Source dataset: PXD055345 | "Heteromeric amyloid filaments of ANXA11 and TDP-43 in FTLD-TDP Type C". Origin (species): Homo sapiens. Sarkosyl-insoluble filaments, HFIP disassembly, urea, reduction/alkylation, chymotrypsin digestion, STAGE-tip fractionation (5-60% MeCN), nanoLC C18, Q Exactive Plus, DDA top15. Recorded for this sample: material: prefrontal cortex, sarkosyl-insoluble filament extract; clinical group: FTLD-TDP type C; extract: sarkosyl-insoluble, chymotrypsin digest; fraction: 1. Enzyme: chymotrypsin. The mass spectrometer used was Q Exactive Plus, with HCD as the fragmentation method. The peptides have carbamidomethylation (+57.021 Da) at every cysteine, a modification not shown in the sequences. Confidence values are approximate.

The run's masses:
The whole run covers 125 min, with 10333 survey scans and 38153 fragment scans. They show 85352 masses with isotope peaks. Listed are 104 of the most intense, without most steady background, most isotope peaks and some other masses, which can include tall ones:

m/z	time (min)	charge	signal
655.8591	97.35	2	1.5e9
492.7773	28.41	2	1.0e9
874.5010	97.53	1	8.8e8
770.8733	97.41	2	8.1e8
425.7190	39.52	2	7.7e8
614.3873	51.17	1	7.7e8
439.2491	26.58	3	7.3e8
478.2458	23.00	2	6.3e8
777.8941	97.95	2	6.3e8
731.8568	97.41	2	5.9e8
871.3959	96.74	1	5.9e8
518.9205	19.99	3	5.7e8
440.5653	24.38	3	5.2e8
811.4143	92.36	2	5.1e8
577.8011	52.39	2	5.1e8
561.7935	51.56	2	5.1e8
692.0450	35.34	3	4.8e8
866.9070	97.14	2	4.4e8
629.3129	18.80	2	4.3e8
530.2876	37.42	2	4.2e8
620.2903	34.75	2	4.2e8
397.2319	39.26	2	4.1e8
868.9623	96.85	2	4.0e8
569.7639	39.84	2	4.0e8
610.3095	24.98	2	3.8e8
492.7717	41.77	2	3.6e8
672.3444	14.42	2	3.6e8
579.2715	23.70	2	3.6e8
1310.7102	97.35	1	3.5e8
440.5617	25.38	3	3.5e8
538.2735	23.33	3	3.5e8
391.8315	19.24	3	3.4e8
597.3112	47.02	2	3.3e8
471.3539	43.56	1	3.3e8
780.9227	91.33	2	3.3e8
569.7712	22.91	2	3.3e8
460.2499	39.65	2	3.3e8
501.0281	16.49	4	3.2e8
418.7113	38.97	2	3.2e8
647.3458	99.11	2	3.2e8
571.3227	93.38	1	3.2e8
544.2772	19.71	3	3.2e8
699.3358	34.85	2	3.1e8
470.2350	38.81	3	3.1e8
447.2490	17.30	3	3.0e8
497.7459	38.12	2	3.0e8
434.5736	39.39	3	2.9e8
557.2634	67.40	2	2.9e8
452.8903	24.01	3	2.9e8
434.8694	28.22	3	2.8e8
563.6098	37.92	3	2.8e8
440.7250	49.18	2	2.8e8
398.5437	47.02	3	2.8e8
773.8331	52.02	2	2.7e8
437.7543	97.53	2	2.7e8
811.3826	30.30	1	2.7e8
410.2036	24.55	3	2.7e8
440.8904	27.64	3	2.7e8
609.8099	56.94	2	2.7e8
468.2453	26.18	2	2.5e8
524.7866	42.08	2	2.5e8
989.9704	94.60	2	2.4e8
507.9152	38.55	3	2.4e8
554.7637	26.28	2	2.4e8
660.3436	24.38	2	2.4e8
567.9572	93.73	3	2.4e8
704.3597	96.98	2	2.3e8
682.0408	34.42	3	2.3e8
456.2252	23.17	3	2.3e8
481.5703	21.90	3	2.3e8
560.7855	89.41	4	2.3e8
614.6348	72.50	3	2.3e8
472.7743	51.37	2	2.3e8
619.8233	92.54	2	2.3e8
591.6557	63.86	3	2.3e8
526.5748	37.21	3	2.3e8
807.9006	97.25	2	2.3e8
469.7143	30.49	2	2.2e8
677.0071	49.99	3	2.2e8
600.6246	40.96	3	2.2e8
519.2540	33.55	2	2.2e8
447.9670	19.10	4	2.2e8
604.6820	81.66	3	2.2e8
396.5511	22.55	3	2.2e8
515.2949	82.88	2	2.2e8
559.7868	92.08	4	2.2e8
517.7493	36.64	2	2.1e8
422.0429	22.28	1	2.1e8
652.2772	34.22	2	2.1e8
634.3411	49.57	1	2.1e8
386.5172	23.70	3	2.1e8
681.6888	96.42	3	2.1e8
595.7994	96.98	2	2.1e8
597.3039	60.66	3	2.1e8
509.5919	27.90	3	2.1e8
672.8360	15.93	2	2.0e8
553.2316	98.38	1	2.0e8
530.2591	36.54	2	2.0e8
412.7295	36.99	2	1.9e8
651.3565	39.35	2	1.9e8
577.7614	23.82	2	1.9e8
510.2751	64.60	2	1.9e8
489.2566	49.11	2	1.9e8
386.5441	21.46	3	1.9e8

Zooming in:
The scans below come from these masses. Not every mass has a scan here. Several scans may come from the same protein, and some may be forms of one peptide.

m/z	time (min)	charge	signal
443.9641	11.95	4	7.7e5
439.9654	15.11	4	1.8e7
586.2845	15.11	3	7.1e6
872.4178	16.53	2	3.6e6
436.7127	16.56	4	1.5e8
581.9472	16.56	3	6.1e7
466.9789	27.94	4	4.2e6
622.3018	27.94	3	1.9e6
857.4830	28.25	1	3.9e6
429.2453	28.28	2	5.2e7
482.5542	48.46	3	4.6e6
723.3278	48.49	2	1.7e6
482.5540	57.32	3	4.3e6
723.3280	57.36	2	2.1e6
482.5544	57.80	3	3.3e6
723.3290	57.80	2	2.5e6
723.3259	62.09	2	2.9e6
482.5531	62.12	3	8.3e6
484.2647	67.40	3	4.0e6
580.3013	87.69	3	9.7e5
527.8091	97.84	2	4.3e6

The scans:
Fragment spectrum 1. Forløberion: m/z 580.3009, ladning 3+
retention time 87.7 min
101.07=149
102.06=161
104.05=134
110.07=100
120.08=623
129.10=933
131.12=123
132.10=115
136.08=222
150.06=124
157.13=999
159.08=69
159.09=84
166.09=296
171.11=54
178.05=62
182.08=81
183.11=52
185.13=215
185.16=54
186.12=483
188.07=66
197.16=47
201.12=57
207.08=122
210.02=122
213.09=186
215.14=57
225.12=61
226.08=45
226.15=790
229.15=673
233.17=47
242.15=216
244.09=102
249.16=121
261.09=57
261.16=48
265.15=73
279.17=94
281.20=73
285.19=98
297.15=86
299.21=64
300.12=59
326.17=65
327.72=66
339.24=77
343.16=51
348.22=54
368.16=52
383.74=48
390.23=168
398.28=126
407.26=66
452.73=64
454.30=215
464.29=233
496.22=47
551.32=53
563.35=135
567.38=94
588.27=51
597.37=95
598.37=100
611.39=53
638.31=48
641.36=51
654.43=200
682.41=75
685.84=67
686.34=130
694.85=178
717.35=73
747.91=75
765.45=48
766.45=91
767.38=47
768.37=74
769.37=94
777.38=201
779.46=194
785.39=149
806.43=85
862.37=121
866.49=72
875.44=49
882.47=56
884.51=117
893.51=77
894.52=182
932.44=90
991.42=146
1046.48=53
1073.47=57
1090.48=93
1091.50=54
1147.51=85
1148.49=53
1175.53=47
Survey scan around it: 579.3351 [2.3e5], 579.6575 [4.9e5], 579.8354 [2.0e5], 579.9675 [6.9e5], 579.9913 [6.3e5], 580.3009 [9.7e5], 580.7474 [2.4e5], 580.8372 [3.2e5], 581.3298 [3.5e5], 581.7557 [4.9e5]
Best match: AINDRQSFNEVGKLF selected as M+1
Certainty: 99%
Alternatives: none in contention
Ions assigned:
ion	m/z
imm. Q	101.07
imm. E	102.06
imm. F	120.08
a2	157.13
y1	166.09
b2	185.13
y2-H2O	261.16
y2	279.17
VGK internal	285.19
GKL internal	299.21
IND internal	343.16
y3-NH3	390.23
VGKL internal	398.28
y3	407.26
y4	464.29
y5	563.35
b10++	588.27
b7-H2O	767.38
b7-NH3	768.37
b7-NH3 isotope	769.37
y13++	777.38
b7	785.39
y7	806.43
b8	932.44
b9	1046.48
b10	1175.53

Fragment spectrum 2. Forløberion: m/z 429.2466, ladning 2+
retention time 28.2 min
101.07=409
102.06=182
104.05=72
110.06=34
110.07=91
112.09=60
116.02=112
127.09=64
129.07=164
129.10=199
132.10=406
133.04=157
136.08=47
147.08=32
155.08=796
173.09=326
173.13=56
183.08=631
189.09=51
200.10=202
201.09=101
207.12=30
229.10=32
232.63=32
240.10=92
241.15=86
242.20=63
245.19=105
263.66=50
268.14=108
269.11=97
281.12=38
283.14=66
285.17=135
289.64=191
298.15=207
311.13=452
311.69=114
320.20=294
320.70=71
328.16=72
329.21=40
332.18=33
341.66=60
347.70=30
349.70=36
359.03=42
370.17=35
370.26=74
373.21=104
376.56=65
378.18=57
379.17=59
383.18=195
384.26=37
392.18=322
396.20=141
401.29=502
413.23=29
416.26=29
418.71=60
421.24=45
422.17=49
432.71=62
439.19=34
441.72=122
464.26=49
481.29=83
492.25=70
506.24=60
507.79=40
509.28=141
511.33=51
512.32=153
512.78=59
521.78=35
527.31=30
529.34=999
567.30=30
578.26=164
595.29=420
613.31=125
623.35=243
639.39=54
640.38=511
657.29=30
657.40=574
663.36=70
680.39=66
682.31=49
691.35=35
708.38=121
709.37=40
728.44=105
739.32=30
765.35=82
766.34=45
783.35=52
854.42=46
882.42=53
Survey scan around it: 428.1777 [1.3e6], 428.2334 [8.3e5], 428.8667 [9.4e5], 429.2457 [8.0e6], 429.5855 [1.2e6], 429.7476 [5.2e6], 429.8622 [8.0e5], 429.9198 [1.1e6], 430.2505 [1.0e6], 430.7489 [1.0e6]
Best match: EAQQRIL
Certainty: 98%
Alternatives: none in contention
Ions assigned:
ion	m/z
imm. Q	101.07
a1	102.06
imm. R-NH3	112.09
y1	132.10
a2	173.09
b2-H2O	183.08
AQ internal	200.10
b2	201.09
y2	245.19
QR internal	285.17
b5-H2O++	298.15
b3-H2O	311.13
AQQ internal	328.16
y5++	329.21
y3-NH3	384.26
y3	401.29
QQR internal	413.23
b4-H2O	439.19
y4-H2O	511.33
y4-NH3	512.32
y4	529.34
b5-H2O	595.29
y5-NH3	640.38
y5	657.40
b6-H2O	708.38
y6	728.44

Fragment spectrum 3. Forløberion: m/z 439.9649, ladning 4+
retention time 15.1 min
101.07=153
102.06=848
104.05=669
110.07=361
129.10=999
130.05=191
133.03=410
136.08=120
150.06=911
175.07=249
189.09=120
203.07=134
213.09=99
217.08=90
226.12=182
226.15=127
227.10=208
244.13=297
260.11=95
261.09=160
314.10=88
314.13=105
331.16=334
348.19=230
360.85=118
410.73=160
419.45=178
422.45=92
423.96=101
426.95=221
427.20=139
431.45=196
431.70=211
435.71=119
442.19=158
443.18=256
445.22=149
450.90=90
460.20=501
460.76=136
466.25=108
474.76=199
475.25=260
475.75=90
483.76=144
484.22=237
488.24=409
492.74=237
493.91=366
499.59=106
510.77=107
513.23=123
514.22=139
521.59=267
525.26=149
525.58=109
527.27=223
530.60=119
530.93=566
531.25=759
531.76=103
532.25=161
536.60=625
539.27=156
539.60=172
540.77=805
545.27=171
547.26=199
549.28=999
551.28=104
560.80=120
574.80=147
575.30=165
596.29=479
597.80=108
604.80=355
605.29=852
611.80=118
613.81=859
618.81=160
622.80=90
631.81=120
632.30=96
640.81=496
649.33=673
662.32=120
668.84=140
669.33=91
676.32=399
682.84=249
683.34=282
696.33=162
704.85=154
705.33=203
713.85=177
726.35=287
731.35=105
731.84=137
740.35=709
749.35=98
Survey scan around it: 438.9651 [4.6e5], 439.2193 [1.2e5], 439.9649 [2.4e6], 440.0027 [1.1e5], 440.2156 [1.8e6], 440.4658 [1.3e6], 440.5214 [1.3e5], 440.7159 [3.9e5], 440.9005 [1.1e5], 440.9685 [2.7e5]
Best match: KDSEAELQRRHEQM
Certainty: 99%
Alternatives: none in contention
Ions assigned:
ion	m/z
imm. Q	101.07
imm. E	102.06
imm. M	104.05
imm. H	110.07
y1	150.06
DS-CO internal	175.07
SE-CO internal	189.09
DS internal	203.07
SE internal	217.08
b2-H2O	226.12
b2-NH3	227.10
b2	244.13
y2-H2O	260.11
y2-NH3	261.09
b3-NH3	314.13
b3	331.16
precursor-NH3++++	435.71
b4-H2O	442.19
b4-NH3	443.18
b11+++	450.90
b4	460.20
y7-NH3++	484.22
y7++	492.74
b12+++	493.91
b5-H2O	513.23
b5-NH3	514.22
b13+++	536.60
y8-NH3++	540.77
y8++	549.28
y9-H2O++	604.80
y9-NH3++	605.29
y9++	613.81
y10-NH3++	640.81
y10++	649.33
y11-H2O++	704.85
y11-NH3++	705.33
y11++	713.85

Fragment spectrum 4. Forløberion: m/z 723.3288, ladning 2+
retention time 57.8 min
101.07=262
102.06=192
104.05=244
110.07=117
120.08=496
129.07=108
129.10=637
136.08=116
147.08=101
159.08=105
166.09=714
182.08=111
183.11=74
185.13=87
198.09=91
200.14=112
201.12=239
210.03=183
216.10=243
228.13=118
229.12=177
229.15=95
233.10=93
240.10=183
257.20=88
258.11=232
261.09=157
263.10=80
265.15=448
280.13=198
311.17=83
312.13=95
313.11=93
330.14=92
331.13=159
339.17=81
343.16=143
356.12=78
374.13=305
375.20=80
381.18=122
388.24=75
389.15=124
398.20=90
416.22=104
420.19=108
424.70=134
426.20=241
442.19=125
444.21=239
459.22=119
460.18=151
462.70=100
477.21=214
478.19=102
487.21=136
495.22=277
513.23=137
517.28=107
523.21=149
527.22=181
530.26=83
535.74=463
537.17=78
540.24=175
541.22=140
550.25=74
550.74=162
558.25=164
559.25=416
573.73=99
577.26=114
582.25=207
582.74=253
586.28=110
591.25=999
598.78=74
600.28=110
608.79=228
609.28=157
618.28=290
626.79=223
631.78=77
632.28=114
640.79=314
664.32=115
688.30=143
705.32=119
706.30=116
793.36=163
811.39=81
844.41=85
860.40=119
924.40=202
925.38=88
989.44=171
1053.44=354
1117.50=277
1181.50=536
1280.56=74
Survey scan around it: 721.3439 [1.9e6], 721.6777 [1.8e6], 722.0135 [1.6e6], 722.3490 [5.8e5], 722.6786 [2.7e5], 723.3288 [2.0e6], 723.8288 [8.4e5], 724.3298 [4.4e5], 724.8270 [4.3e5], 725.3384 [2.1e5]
Best match: KKMEM(+15.99)EMEQVF
Certainty: 95%
Alternatives: none in contention
Ions assigned:
ion	m/z
imm. Q	101.07
imm. E	102.06
imm. M	104.05
imm. F	120.08
y1	166.09
b2	257.20
y2	265.15
y3-H2O	375.20
b3	388.24
MEQ internal	389.15
b7++	462.70
b4	517.28
b8++	527.22
MEM(+15.99)E internal	537.17
b9-H2O++	582.25
b9-NH3++	582.74
b9++	591.25
b10-H2O++	631.78
b10-NH3++	632.28
b10++	640.79
b5	664.32
b6	793.36
b7-CH4SO	860.40
b7	924.40
b8-CH4SO	989.44
b8	1053.44
b9-CH4SO	1117.50
b9	1181.50

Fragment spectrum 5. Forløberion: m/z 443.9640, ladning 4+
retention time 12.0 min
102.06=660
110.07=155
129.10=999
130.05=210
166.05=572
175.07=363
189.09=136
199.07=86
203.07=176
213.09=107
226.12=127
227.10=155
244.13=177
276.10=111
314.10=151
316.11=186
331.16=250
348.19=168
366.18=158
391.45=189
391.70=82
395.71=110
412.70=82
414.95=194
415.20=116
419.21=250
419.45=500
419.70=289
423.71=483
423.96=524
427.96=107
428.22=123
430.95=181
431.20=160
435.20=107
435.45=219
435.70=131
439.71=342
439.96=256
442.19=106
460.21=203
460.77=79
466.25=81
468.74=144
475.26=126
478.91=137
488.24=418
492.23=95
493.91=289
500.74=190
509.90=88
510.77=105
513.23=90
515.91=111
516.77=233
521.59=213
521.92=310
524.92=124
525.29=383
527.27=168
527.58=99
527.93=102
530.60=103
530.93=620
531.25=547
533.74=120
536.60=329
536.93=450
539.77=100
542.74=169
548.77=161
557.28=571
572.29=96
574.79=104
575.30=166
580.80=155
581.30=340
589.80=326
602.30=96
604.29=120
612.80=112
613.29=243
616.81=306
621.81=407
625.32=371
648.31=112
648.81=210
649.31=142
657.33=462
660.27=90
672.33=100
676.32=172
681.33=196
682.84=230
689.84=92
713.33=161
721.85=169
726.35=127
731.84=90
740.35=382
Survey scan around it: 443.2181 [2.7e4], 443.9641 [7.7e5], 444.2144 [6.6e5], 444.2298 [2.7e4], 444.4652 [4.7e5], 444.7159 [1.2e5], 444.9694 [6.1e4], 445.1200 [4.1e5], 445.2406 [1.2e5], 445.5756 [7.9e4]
Compared with scan 3, this peptide measures about 16.00 Da heavier. Recurring here: scan 3's b2, b3, b4, b12+++ and b13+++. Moved by the same mass, divided by the ion's charge: scan 3's y1 to 166.05, y7++ to 500.74, y8++ to 557.28, y9++ to 621.81, y10++ to 657.33.
Best match: KDSEAELQRRHEQM(+15.99)
Certainty: 99%
Alternatives: none in contention
Ions assigned:
ion	m/z
imm. E	102.06
imm. H	110.07
y1	166.05
b2-H2O	226.12
b2-NH3	227.10
b2	244.13
y2-H2O	276.10
b3	331.16
precursor-CH4SO++++	427.96
precursor-CH4SO++++ isotope	428.22
precursor-NH3++++	439.71
precursor-NH3++++ isotope	439.96
b4-H2O	442.19
b4	460.21
y7-CH4SO++	468.74
y7-NH3++	492.23
b12+++	493.91
y7++	500.74
b5-H2O	513.23
y8-CH4SO++	525.29
b13+++	536.60
b13+++ isotope	536.93
y8-NH3++	548.77
y8++	557.28
y9-CH4SO++	589.80
y9-H2O++	612.80
y9-NH3++	613.29
y9++	621.81
y10-CH4SO++	625.32
y10-H2O++	648.31
y10-NH3++	648.81
y10++	657.33
y11-CH4SO++	689.84
y11-NH3++	713.33
y11++	721.85

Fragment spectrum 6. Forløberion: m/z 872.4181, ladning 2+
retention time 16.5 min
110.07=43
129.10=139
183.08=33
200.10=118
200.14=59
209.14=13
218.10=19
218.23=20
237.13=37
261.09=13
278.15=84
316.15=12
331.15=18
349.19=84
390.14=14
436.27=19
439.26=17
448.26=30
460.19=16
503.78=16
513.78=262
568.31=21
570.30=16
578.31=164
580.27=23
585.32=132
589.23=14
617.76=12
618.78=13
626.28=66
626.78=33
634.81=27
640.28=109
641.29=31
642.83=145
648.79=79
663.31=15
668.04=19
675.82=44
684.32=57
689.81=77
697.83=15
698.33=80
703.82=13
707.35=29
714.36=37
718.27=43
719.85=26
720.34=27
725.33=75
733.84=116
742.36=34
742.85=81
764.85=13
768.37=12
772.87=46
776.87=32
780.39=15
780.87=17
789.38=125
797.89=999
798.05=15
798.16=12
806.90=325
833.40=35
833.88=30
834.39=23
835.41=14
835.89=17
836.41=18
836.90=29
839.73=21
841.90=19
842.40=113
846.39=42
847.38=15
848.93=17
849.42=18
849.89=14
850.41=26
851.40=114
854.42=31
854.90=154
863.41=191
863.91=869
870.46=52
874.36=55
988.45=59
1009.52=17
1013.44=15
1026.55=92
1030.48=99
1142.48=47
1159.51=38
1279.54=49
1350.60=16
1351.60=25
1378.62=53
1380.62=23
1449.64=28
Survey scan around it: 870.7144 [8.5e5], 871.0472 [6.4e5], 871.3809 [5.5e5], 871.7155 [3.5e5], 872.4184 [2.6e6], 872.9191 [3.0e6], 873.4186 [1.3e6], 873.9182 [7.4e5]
Best match: AQMEEERREHVAKM
Certainty: 99%
Alternatives: none in contention
Ions assigned:
ion	m/z
imm. H	110.07
b2-NH3	183.08
b2	200.10
AK internal	200.14
HV-CO internal	209.14
HV internal	237.13
y2	278.15
b3	331.15
y3	349.19
HVAK internal	436.27
y4	448.26
b4	460.19
y8++	513.78
y9++	578.31
b9++	580.27
y5	585.32
b5	589.23
b10-NH3++	640.28
y10++	642.83
b10++	648.79
b11-NH3++	689.81
b11++	698.33
y11++	707.35
y6	714.36
b6	718.27
b12-NH3++	725.33
b12++	733.84
y12++	772.87
b13-NH3++	789.38
b13++	797.89
y13++	836.90
precursor-H2O++	863.41
precursor-NH3++	863.91
y7	870.46
b7	874.36
y8-NH3	1009.52
b8-NH3	1013.44
y8	1026.55
b8	1030.48
b9-NH3	1142.48
b9	1159.51
b10-NH3	1279.54
b11-NH3	1378.62
b12-NH3	1449.64

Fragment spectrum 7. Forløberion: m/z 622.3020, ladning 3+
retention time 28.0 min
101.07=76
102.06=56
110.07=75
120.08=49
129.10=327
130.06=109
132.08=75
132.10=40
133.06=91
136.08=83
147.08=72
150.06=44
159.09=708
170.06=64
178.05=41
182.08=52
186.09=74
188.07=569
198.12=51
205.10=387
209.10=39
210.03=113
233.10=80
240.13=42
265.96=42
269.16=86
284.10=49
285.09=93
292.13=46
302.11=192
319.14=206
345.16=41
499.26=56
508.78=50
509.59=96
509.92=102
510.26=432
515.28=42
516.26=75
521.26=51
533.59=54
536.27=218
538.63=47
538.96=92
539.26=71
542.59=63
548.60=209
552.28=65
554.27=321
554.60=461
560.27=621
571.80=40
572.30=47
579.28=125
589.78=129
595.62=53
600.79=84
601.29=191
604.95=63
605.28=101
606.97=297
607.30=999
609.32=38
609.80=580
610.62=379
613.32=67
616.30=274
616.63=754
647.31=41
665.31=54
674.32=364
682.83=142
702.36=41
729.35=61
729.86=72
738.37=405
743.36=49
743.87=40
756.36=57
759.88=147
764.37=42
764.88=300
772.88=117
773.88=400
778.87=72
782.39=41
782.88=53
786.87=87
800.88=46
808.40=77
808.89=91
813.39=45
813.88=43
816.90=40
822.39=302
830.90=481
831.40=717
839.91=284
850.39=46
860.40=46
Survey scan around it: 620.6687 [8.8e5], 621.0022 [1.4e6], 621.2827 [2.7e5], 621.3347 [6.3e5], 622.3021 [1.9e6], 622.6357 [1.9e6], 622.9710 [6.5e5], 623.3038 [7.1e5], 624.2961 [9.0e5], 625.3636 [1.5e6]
Best match: EEKRRQFEDEKANW
Certainty: 90%
Alternatives: none in contention
Ions assigned:
ion	m/z
imm. Q	101.07
a1	102.06
imm. F	120.08
imm. W	159.09
y1	205.10
y2-NH3	302.11
y2	319.14
y12+++	536.27
b8++	552.28
y13+++	579.28
b9-H2O++	600.79
b9++	609.80
precursor-H2O+++	616.30
precursor-NH3+++	616.63
y5	647.31
b10-H2O++	665.31
b10++	674.32
b11-H2O++	729.35
b11-NH3++	729.86
b11++	738.37
b12-H2O++	764.88
b12++	773.88
b13-NH3++	822.39
b13++	830.90
b13++ isotope	831.40

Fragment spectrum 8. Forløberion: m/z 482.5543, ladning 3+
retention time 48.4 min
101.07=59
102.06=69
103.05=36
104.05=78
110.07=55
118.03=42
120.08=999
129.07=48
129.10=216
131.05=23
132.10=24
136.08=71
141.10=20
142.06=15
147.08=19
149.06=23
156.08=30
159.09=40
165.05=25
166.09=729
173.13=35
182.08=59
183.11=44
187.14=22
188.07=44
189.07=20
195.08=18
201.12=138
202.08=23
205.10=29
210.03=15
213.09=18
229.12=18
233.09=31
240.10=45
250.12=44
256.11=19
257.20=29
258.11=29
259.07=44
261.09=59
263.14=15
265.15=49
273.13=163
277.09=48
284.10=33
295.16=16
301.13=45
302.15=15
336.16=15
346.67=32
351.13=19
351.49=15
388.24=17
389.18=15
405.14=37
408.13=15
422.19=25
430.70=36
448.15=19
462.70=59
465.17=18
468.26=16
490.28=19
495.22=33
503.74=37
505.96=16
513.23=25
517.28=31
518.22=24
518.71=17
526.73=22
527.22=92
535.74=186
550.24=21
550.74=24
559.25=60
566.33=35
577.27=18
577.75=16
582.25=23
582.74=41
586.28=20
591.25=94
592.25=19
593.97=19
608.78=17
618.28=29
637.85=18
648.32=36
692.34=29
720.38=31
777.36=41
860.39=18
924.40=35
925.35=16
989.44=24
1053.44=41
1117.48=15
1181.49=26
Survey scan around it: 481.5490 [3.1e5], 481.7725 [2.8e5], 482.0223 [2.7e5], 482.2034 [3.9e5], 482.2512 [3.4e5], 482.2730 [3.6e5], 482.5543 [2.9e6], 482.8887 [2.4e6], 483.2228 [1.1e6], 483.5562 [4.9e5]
The same neutral mass as scan 4, in a different charge state, but 9 min earlier. A modification may sit on another residue here, which would move the fragments between the two sites. The peaks in common include scan 4's b7, b7++, b8, b8++, b9, b9++, y1 and y2.
Best match: KKMEMEM(+15.99)EQVF
Certainty: 99%
Alternatives: none in contention
Ions assigned:
ion	m/z
imm. Q	101.07
imm. E	102.06
imm. M	104.05
imm. F	120.08
b2++	129.10
y1	166.09
ME-CO internal	233.09
EQ-H2O internal	240.10
b2	257.20
EQ internal	258.11
EM(+15.99)-H2O internal	259.07
ME internal	261.09
y2	265.15
EM(+15.99) internal	277.09
b3	388.24
b6++	389.18
M(+15.99)EQ internal	405.14
MEM(+15.99) internal	408.13
b7++	462.70
b4	517.28
b8-H2O++	518.22
b8-NH3++	518.71
b8++	527.22
b9-H2O++	582.25
b9-NH3++	582.74
b9++	591.25
b5	648.32
b6	777.36
b7	924.40
b8-CH4SO	989.44
b8	1053.44
b9	1181.49

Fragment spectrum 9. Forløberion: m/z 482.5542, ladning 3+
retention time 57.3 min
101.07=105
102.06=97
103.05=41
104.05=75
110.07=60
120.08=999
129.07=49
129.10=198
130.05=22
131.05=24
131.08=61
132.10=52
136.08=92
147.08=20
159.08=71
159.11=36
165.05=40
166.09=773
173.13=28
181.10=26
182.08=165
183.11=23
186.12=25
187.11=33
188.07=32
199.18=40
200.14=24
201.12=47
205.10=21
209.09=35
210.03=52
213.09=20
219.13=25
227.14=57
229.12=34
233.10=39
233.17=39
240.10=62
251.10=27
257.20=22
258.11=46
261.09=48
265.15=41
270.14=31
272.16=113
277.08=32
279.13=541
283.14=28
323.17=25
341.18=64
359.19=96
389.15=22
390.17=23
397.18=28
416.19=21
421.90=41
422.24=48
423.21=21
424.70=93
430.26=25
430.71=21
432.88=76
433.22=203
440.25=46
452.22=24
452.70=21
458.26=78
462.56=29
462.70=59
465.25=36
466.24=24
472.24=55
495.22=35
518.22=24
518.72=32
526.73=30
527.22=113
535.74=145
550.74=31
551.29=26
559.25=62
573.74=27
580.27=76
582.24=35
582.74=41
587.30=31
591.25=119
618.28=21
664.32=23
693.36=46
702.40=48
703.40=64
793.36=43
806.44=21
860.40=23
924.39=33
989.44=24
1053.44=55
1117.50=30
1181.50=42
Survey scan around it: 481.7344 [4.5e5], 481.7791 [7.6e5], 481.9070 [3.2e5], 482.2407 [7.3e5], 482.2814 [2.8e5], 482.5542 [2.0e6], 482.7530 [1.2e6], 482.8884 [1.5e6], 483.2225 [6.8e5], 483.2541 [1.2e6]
Same precursor as scan 8, but 9 min later. A modification may sit on another residue here, which would move the fragments between the two sites. The peaks in common include scan 8's b7, b7++, b8, b8++, b9, b9++, y1 and y2.
Best match: KKM(+15.99)EMEMEQVF
Certainty: 55%
Alternatives: KKMEM(+15.99)EMEQVF (confidence 45%)
Ions assigned under the best match:
ion	m/z
imm. Q	101.07
imm. E	102.06
imm. M	104.05
imm. F	120.08
b2++	129.10
y1	166.09
b2	257.20
y2	265.15
b6++	397.18
b7++	462.70
b8-H2O++	518.22
b8++	527.22
b9-H2O++	582.24
b9-NH3++	582.74
b9++	591.25
b5	664.32
b6	793.36
b7-CH4SO	860.40
b7	924.39
b8-CH4SO	989.44
b8	1053.44
b9-CH4SO	1117.50
b9	1181.50

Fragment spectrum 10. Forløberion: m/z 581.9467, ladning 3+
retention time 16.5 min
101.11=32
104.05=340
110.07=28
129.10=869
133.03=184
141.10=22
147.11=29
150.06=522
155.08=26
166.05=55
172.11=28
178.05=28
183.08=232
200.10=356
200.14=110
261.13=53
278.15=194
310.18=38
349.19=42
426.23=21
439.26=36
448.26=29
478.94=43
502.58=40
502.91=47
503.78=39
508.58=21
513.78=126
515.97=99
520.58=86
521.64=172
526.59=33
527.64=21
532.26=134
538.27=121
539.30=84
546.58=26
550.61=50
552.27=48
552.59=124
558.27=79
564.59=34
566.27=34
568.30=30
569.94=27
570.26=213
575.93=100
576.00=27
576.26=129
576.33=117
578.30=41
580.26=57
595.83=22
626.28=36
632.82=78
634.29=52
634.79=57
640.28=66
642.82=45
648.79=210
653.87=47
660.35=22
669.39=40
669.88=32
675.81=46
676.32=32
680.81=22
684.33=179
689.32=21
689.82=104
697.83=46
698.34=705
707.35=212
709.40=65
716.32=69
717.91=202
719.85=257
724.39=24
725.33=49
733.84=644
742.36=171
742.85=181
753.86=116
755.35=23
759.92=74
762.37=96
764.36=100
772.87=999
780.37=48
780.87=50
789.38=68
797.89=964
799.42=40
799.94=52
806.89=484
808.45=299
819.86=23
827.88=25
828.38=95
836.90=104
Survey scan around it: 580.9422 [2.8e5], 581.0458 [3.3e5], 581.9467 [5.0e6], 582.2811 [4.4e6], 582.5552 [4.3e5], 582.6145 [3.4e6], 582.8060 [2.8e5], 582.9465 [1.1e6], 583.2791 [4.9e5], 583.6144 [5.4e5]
The same neutral mass as scan 6, in a different charge state and at about the same time. Shared peaks include scan 6's y3, y4, y8++, y9++, y10++, y11++, y12++ and y13++.
Best match: AQMEEERREHVAKM
Certainty: 99%
Alternatives: none in contention
Ions assigned:
ion	m/z
imm. K	101.11
imm. M	104.05
imm. H	110.07
y1	150.06
a2	172.11
b2-NH3	183.08
b2	200.10
AK internal	200.14
y2-NH3	261.13
y2	278.15
y3	349.19
y4	448.26
y8++	513.78
y13+++	558.27
y9++	578.30
b9++	580.26
b10-NH3++	640.28
y10++	642.82
b10++	648.79
b11-H2O++	689.32
b11-NH3++	689.82
y11++	707.35
b12-NH3++	725.33
b12++	733.84
y12-NH3++	764.36
y12++	772.87
b13-NH3++	789.38
b13++	797.89
y13-NH3++	828.38
y13++	836.90

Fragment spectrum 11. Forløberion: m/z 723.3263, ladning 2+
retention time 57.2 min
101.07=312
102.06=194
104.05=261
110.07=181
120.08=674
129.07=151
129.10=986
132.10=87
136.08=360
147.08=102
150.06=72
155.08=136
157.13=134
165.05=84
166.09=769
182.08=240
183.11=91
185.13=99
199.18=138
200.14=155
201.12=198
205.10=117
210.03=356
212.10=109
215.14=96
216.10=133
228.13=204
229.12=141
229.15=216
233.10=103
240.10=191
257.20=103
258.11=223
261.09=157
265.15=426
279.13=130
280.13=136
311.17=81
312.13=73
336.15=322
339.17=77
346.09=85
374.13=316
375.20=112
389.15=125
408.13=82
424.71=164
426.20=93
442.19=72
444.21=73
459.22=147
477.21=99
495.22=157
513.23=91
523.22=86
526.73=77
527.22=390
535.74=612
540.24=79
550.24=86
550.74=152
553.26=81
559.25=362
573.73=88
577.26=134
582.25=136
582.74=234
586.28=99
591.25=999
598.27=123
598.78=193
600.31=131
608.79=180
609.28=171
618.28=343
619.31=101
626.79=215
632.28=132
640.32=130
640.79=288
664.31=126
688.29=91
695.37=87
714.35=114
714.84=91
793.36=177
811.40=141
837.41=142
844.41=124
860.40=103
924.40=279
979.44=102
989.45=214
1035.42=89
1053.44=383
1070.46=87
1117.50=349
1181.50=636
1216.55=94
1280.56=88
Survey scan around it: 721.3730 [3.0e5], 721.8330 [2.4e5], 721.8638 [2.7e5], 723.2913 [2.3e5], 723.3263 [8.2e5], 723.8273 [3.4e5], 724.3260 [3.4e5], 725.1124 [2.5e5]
Best match: KKM(+15.99)EMEMEQVF
Certainty: 50%
Alternatives: KKMEM(+15.99)EMEQVF (confidence 50%)
Ions assigned under the best match:
ion	m/z
imm. Q	101.07
imm. E	102.06
imm. M	104.05
imm. F	120.08
y1	166.09
b2	257.20
y2	265.15
y3-H2O	375.20
MEQ internal	389.15
M(+15.99)EM internal	408.13
b8++	527.22
b9-H2O++	582.25
b9-NH3++	582.74
b9++	591.25
b10-NH3++	632.28
b10++	640.79
b5	664.31
b6	793.36
b7-CH4SO	860.40
b7	924.40
b8-H2O	1035.42
b8	1053.44
b9-CH4SO	1117.50
b9	1181.50
b10	1280.56

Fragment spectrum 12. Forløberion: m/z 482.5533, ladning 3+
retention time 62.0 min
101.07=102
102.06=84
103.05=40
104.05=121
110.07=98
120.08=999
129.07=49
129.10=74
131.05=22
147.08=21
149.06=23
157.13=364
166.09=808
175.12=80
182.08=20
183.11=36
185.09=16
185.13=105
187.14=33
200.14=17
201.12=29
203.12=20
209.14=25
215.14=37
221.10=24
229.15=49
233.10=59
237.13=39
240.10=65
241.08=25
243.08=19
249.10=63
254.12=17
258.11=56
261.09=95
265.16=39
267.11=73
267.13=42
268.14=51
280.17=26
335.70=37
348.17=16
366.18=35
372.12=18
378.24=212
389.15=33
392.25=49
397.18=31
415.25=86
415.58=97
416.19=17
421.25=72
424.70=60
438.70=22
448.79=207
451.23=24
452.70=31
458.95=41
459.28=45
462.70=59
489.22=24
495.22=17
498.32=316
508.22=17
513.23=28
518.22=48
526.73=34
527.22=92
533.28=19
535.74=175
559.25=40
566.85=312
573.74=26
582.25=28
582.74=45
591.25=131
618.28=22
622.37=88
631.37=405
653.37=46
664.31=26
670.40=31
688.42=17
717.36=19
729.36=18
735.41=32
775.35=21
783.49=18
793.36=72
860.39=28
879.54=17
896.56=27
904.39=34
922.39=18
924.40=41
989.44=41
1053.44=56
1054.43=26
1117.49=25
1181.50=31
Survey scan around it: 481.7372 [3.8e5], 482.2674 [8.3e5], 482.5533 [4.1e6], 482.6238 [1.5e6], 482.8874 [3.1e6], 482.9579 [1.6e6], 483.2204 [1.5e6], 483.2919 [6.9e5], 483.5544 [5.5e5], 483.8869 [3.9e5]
Same precursor as scan 8, but 14 min later. A modification may sit on another residue here, which would move the fragments between the two sites. Recurring here: that scan's b7, b7++, b8, b8++, b9, b9++, y1 and y2.
Best match: KKM(+15.99)EMEMEQVF
Certainty: 95%
Alternatives: none in contention
Ions assigned:
ion	m/z
imm. Q	101.07
imm. E	102.06
imm. M	104.05
imm. F	120.08
b2++	129.10
y1	166.09
y2	265.16
MEQ internal	389.15
b6++	397.18
b7++	462.70
b8-H2O++	518.22
b8++	527.22
b4	533.28
b9-H2O++	582.25
b9-NH3++	582.74
b9++	591.25
b5	664.31
b6-CH4SO	729.36
b6-H2O	775.35
b6	793.36
b7-CH4SO	860.39
b7	924.40
b8-CH4SO	989.44
b8	1053.44
b9	1181.50

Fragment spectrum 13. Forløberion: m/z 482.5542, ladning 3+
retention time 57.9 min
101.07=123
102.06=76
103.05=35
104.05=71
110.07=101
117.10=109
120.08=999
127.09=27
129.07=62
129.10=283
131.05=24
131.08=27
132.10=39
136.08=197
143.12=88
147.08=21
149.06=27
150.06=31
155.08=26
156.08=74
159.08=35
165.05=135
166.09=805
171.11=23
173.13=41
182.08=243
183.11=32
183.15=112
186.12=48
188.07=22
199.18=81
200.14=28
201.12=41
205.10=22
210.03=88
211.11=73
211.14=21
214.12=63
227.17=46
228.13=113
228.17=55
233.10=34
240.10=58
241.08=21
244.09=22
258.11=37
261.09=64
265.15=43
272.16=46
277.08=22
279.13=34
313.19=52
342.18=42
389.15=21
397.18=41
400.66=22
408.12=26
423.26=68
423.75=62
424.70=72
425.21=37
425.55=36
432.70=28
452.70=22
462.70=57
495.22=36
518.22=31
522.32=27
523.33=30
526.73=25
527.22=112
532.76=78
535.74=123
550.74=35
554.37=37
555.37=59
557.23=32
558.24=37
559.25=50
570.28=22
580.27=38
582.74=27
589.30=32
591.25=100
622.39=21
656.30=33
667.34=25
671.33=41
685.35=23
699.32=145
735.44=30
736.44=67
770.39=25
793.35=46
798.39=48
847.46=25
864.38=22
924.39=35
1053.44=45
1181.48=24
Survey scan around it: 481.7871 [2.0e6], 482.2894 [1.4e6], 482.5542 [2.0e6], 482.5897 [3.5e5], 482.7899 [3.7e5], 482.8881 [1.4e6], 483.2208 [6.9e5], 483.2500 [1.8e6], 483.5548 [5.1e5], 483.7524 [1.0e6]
The same precursor as scan 8, but 10 min later. A modification may sit on another residue here, which would move the fragments between the two sites. The peaks in common include scan 8's b2++, b7, b7++, b8, b8++, b9++, y1 and y2.
Best match: KKMEM(+15.99)EMEQVF
Certainty: 50%
Alternatives: KKM(+15.99)EMEMEQVF (confidence 50%)
Ions assigned under the best match:
ion	m/z
imm. Q	101.07
imm. E	102.06
imm. M	104.05
imm. F	120.08
b2++	129.10
y1	166.09
y2	265.15
MEQ internal	389.15
b6++	397.18
MEM(+15.99) internal	408.12
b7++	462.70
b8-H2O++	518.22
b8++	527.22
b9-NH3++	582.74
b9++	591.25
b6	793.35
b7	924.39
b8	1053.44

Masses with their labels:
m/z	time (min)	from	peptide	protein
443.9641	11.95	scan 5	KDSEAELQRRHEQM(+15.99)	SEPTIN7
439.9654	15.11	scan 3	KDSEAELQRRHEQM	SEPTIN7
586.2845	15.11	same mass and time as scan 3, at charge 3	KDSEAELQRRHEQM	SEPTIN7
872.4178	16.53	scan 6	AQMEEERREHVAKM	SEPTIN7
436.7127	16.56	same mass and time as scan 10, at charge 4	AQMEEERREHVAKM	SEPTIN7
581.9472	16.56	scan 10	AQMEEERREHVAKM	SEPTIN7
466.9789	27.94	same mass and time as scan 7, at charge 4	EEKRRQFEDEKANW	SEPTIN7
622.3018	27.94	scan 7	EEKRRQFEDEKANW	SEPTIN7
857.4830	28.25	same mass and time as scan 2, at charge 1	EAQQRIL	SEPTIN7 (or a close relative)
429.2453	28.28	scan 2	EAQQRIL	SEPTIN7 (or a close relative)
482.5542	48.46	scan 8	KKMEMEM(+15.99)EQVF	SEPTIN7
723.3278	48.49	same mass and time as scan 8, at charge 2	KKMEMEM(+15.99)EQVF	SEPTIN7
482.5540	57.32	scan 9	KKM(+15.99)EMEMEQVF (site uncertain)	SEPTIN7
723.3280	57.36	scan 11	KKM(+15.99)EMEMEQVF (site uncertain)	SEPTIN7
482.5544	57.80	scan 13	KKMEM(+15.99)EMEQVF (site uncertain)	SEPTIN7
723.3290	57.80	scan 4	KKMEM(+15.99)EMEQVF	SEPTIN7
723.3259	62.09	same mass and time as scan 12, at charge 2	KKM(+15.99)EMEMEQVF	SEPTIN7
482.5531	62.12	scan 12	KKM(+15.99)EMEMEQVF	SEPTIN7
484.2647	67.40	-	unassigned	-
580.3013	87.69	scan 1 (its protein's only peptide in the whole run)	AINDRQSFNEVGKLF selected as M+1	RRAS (rests on one peptide)
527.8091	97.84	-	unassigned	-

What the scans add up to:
- Scans 2, 3, 4, 5, 6, 7, 8, 9, 10, 11, 12 and 13: 5 peptides of Septin-7 (SEPTIN7, Q16181). These scans cover residues 337-361, 373-386 and 398-418 of its 437 residues. 1 of the peptides could also come from a close relative.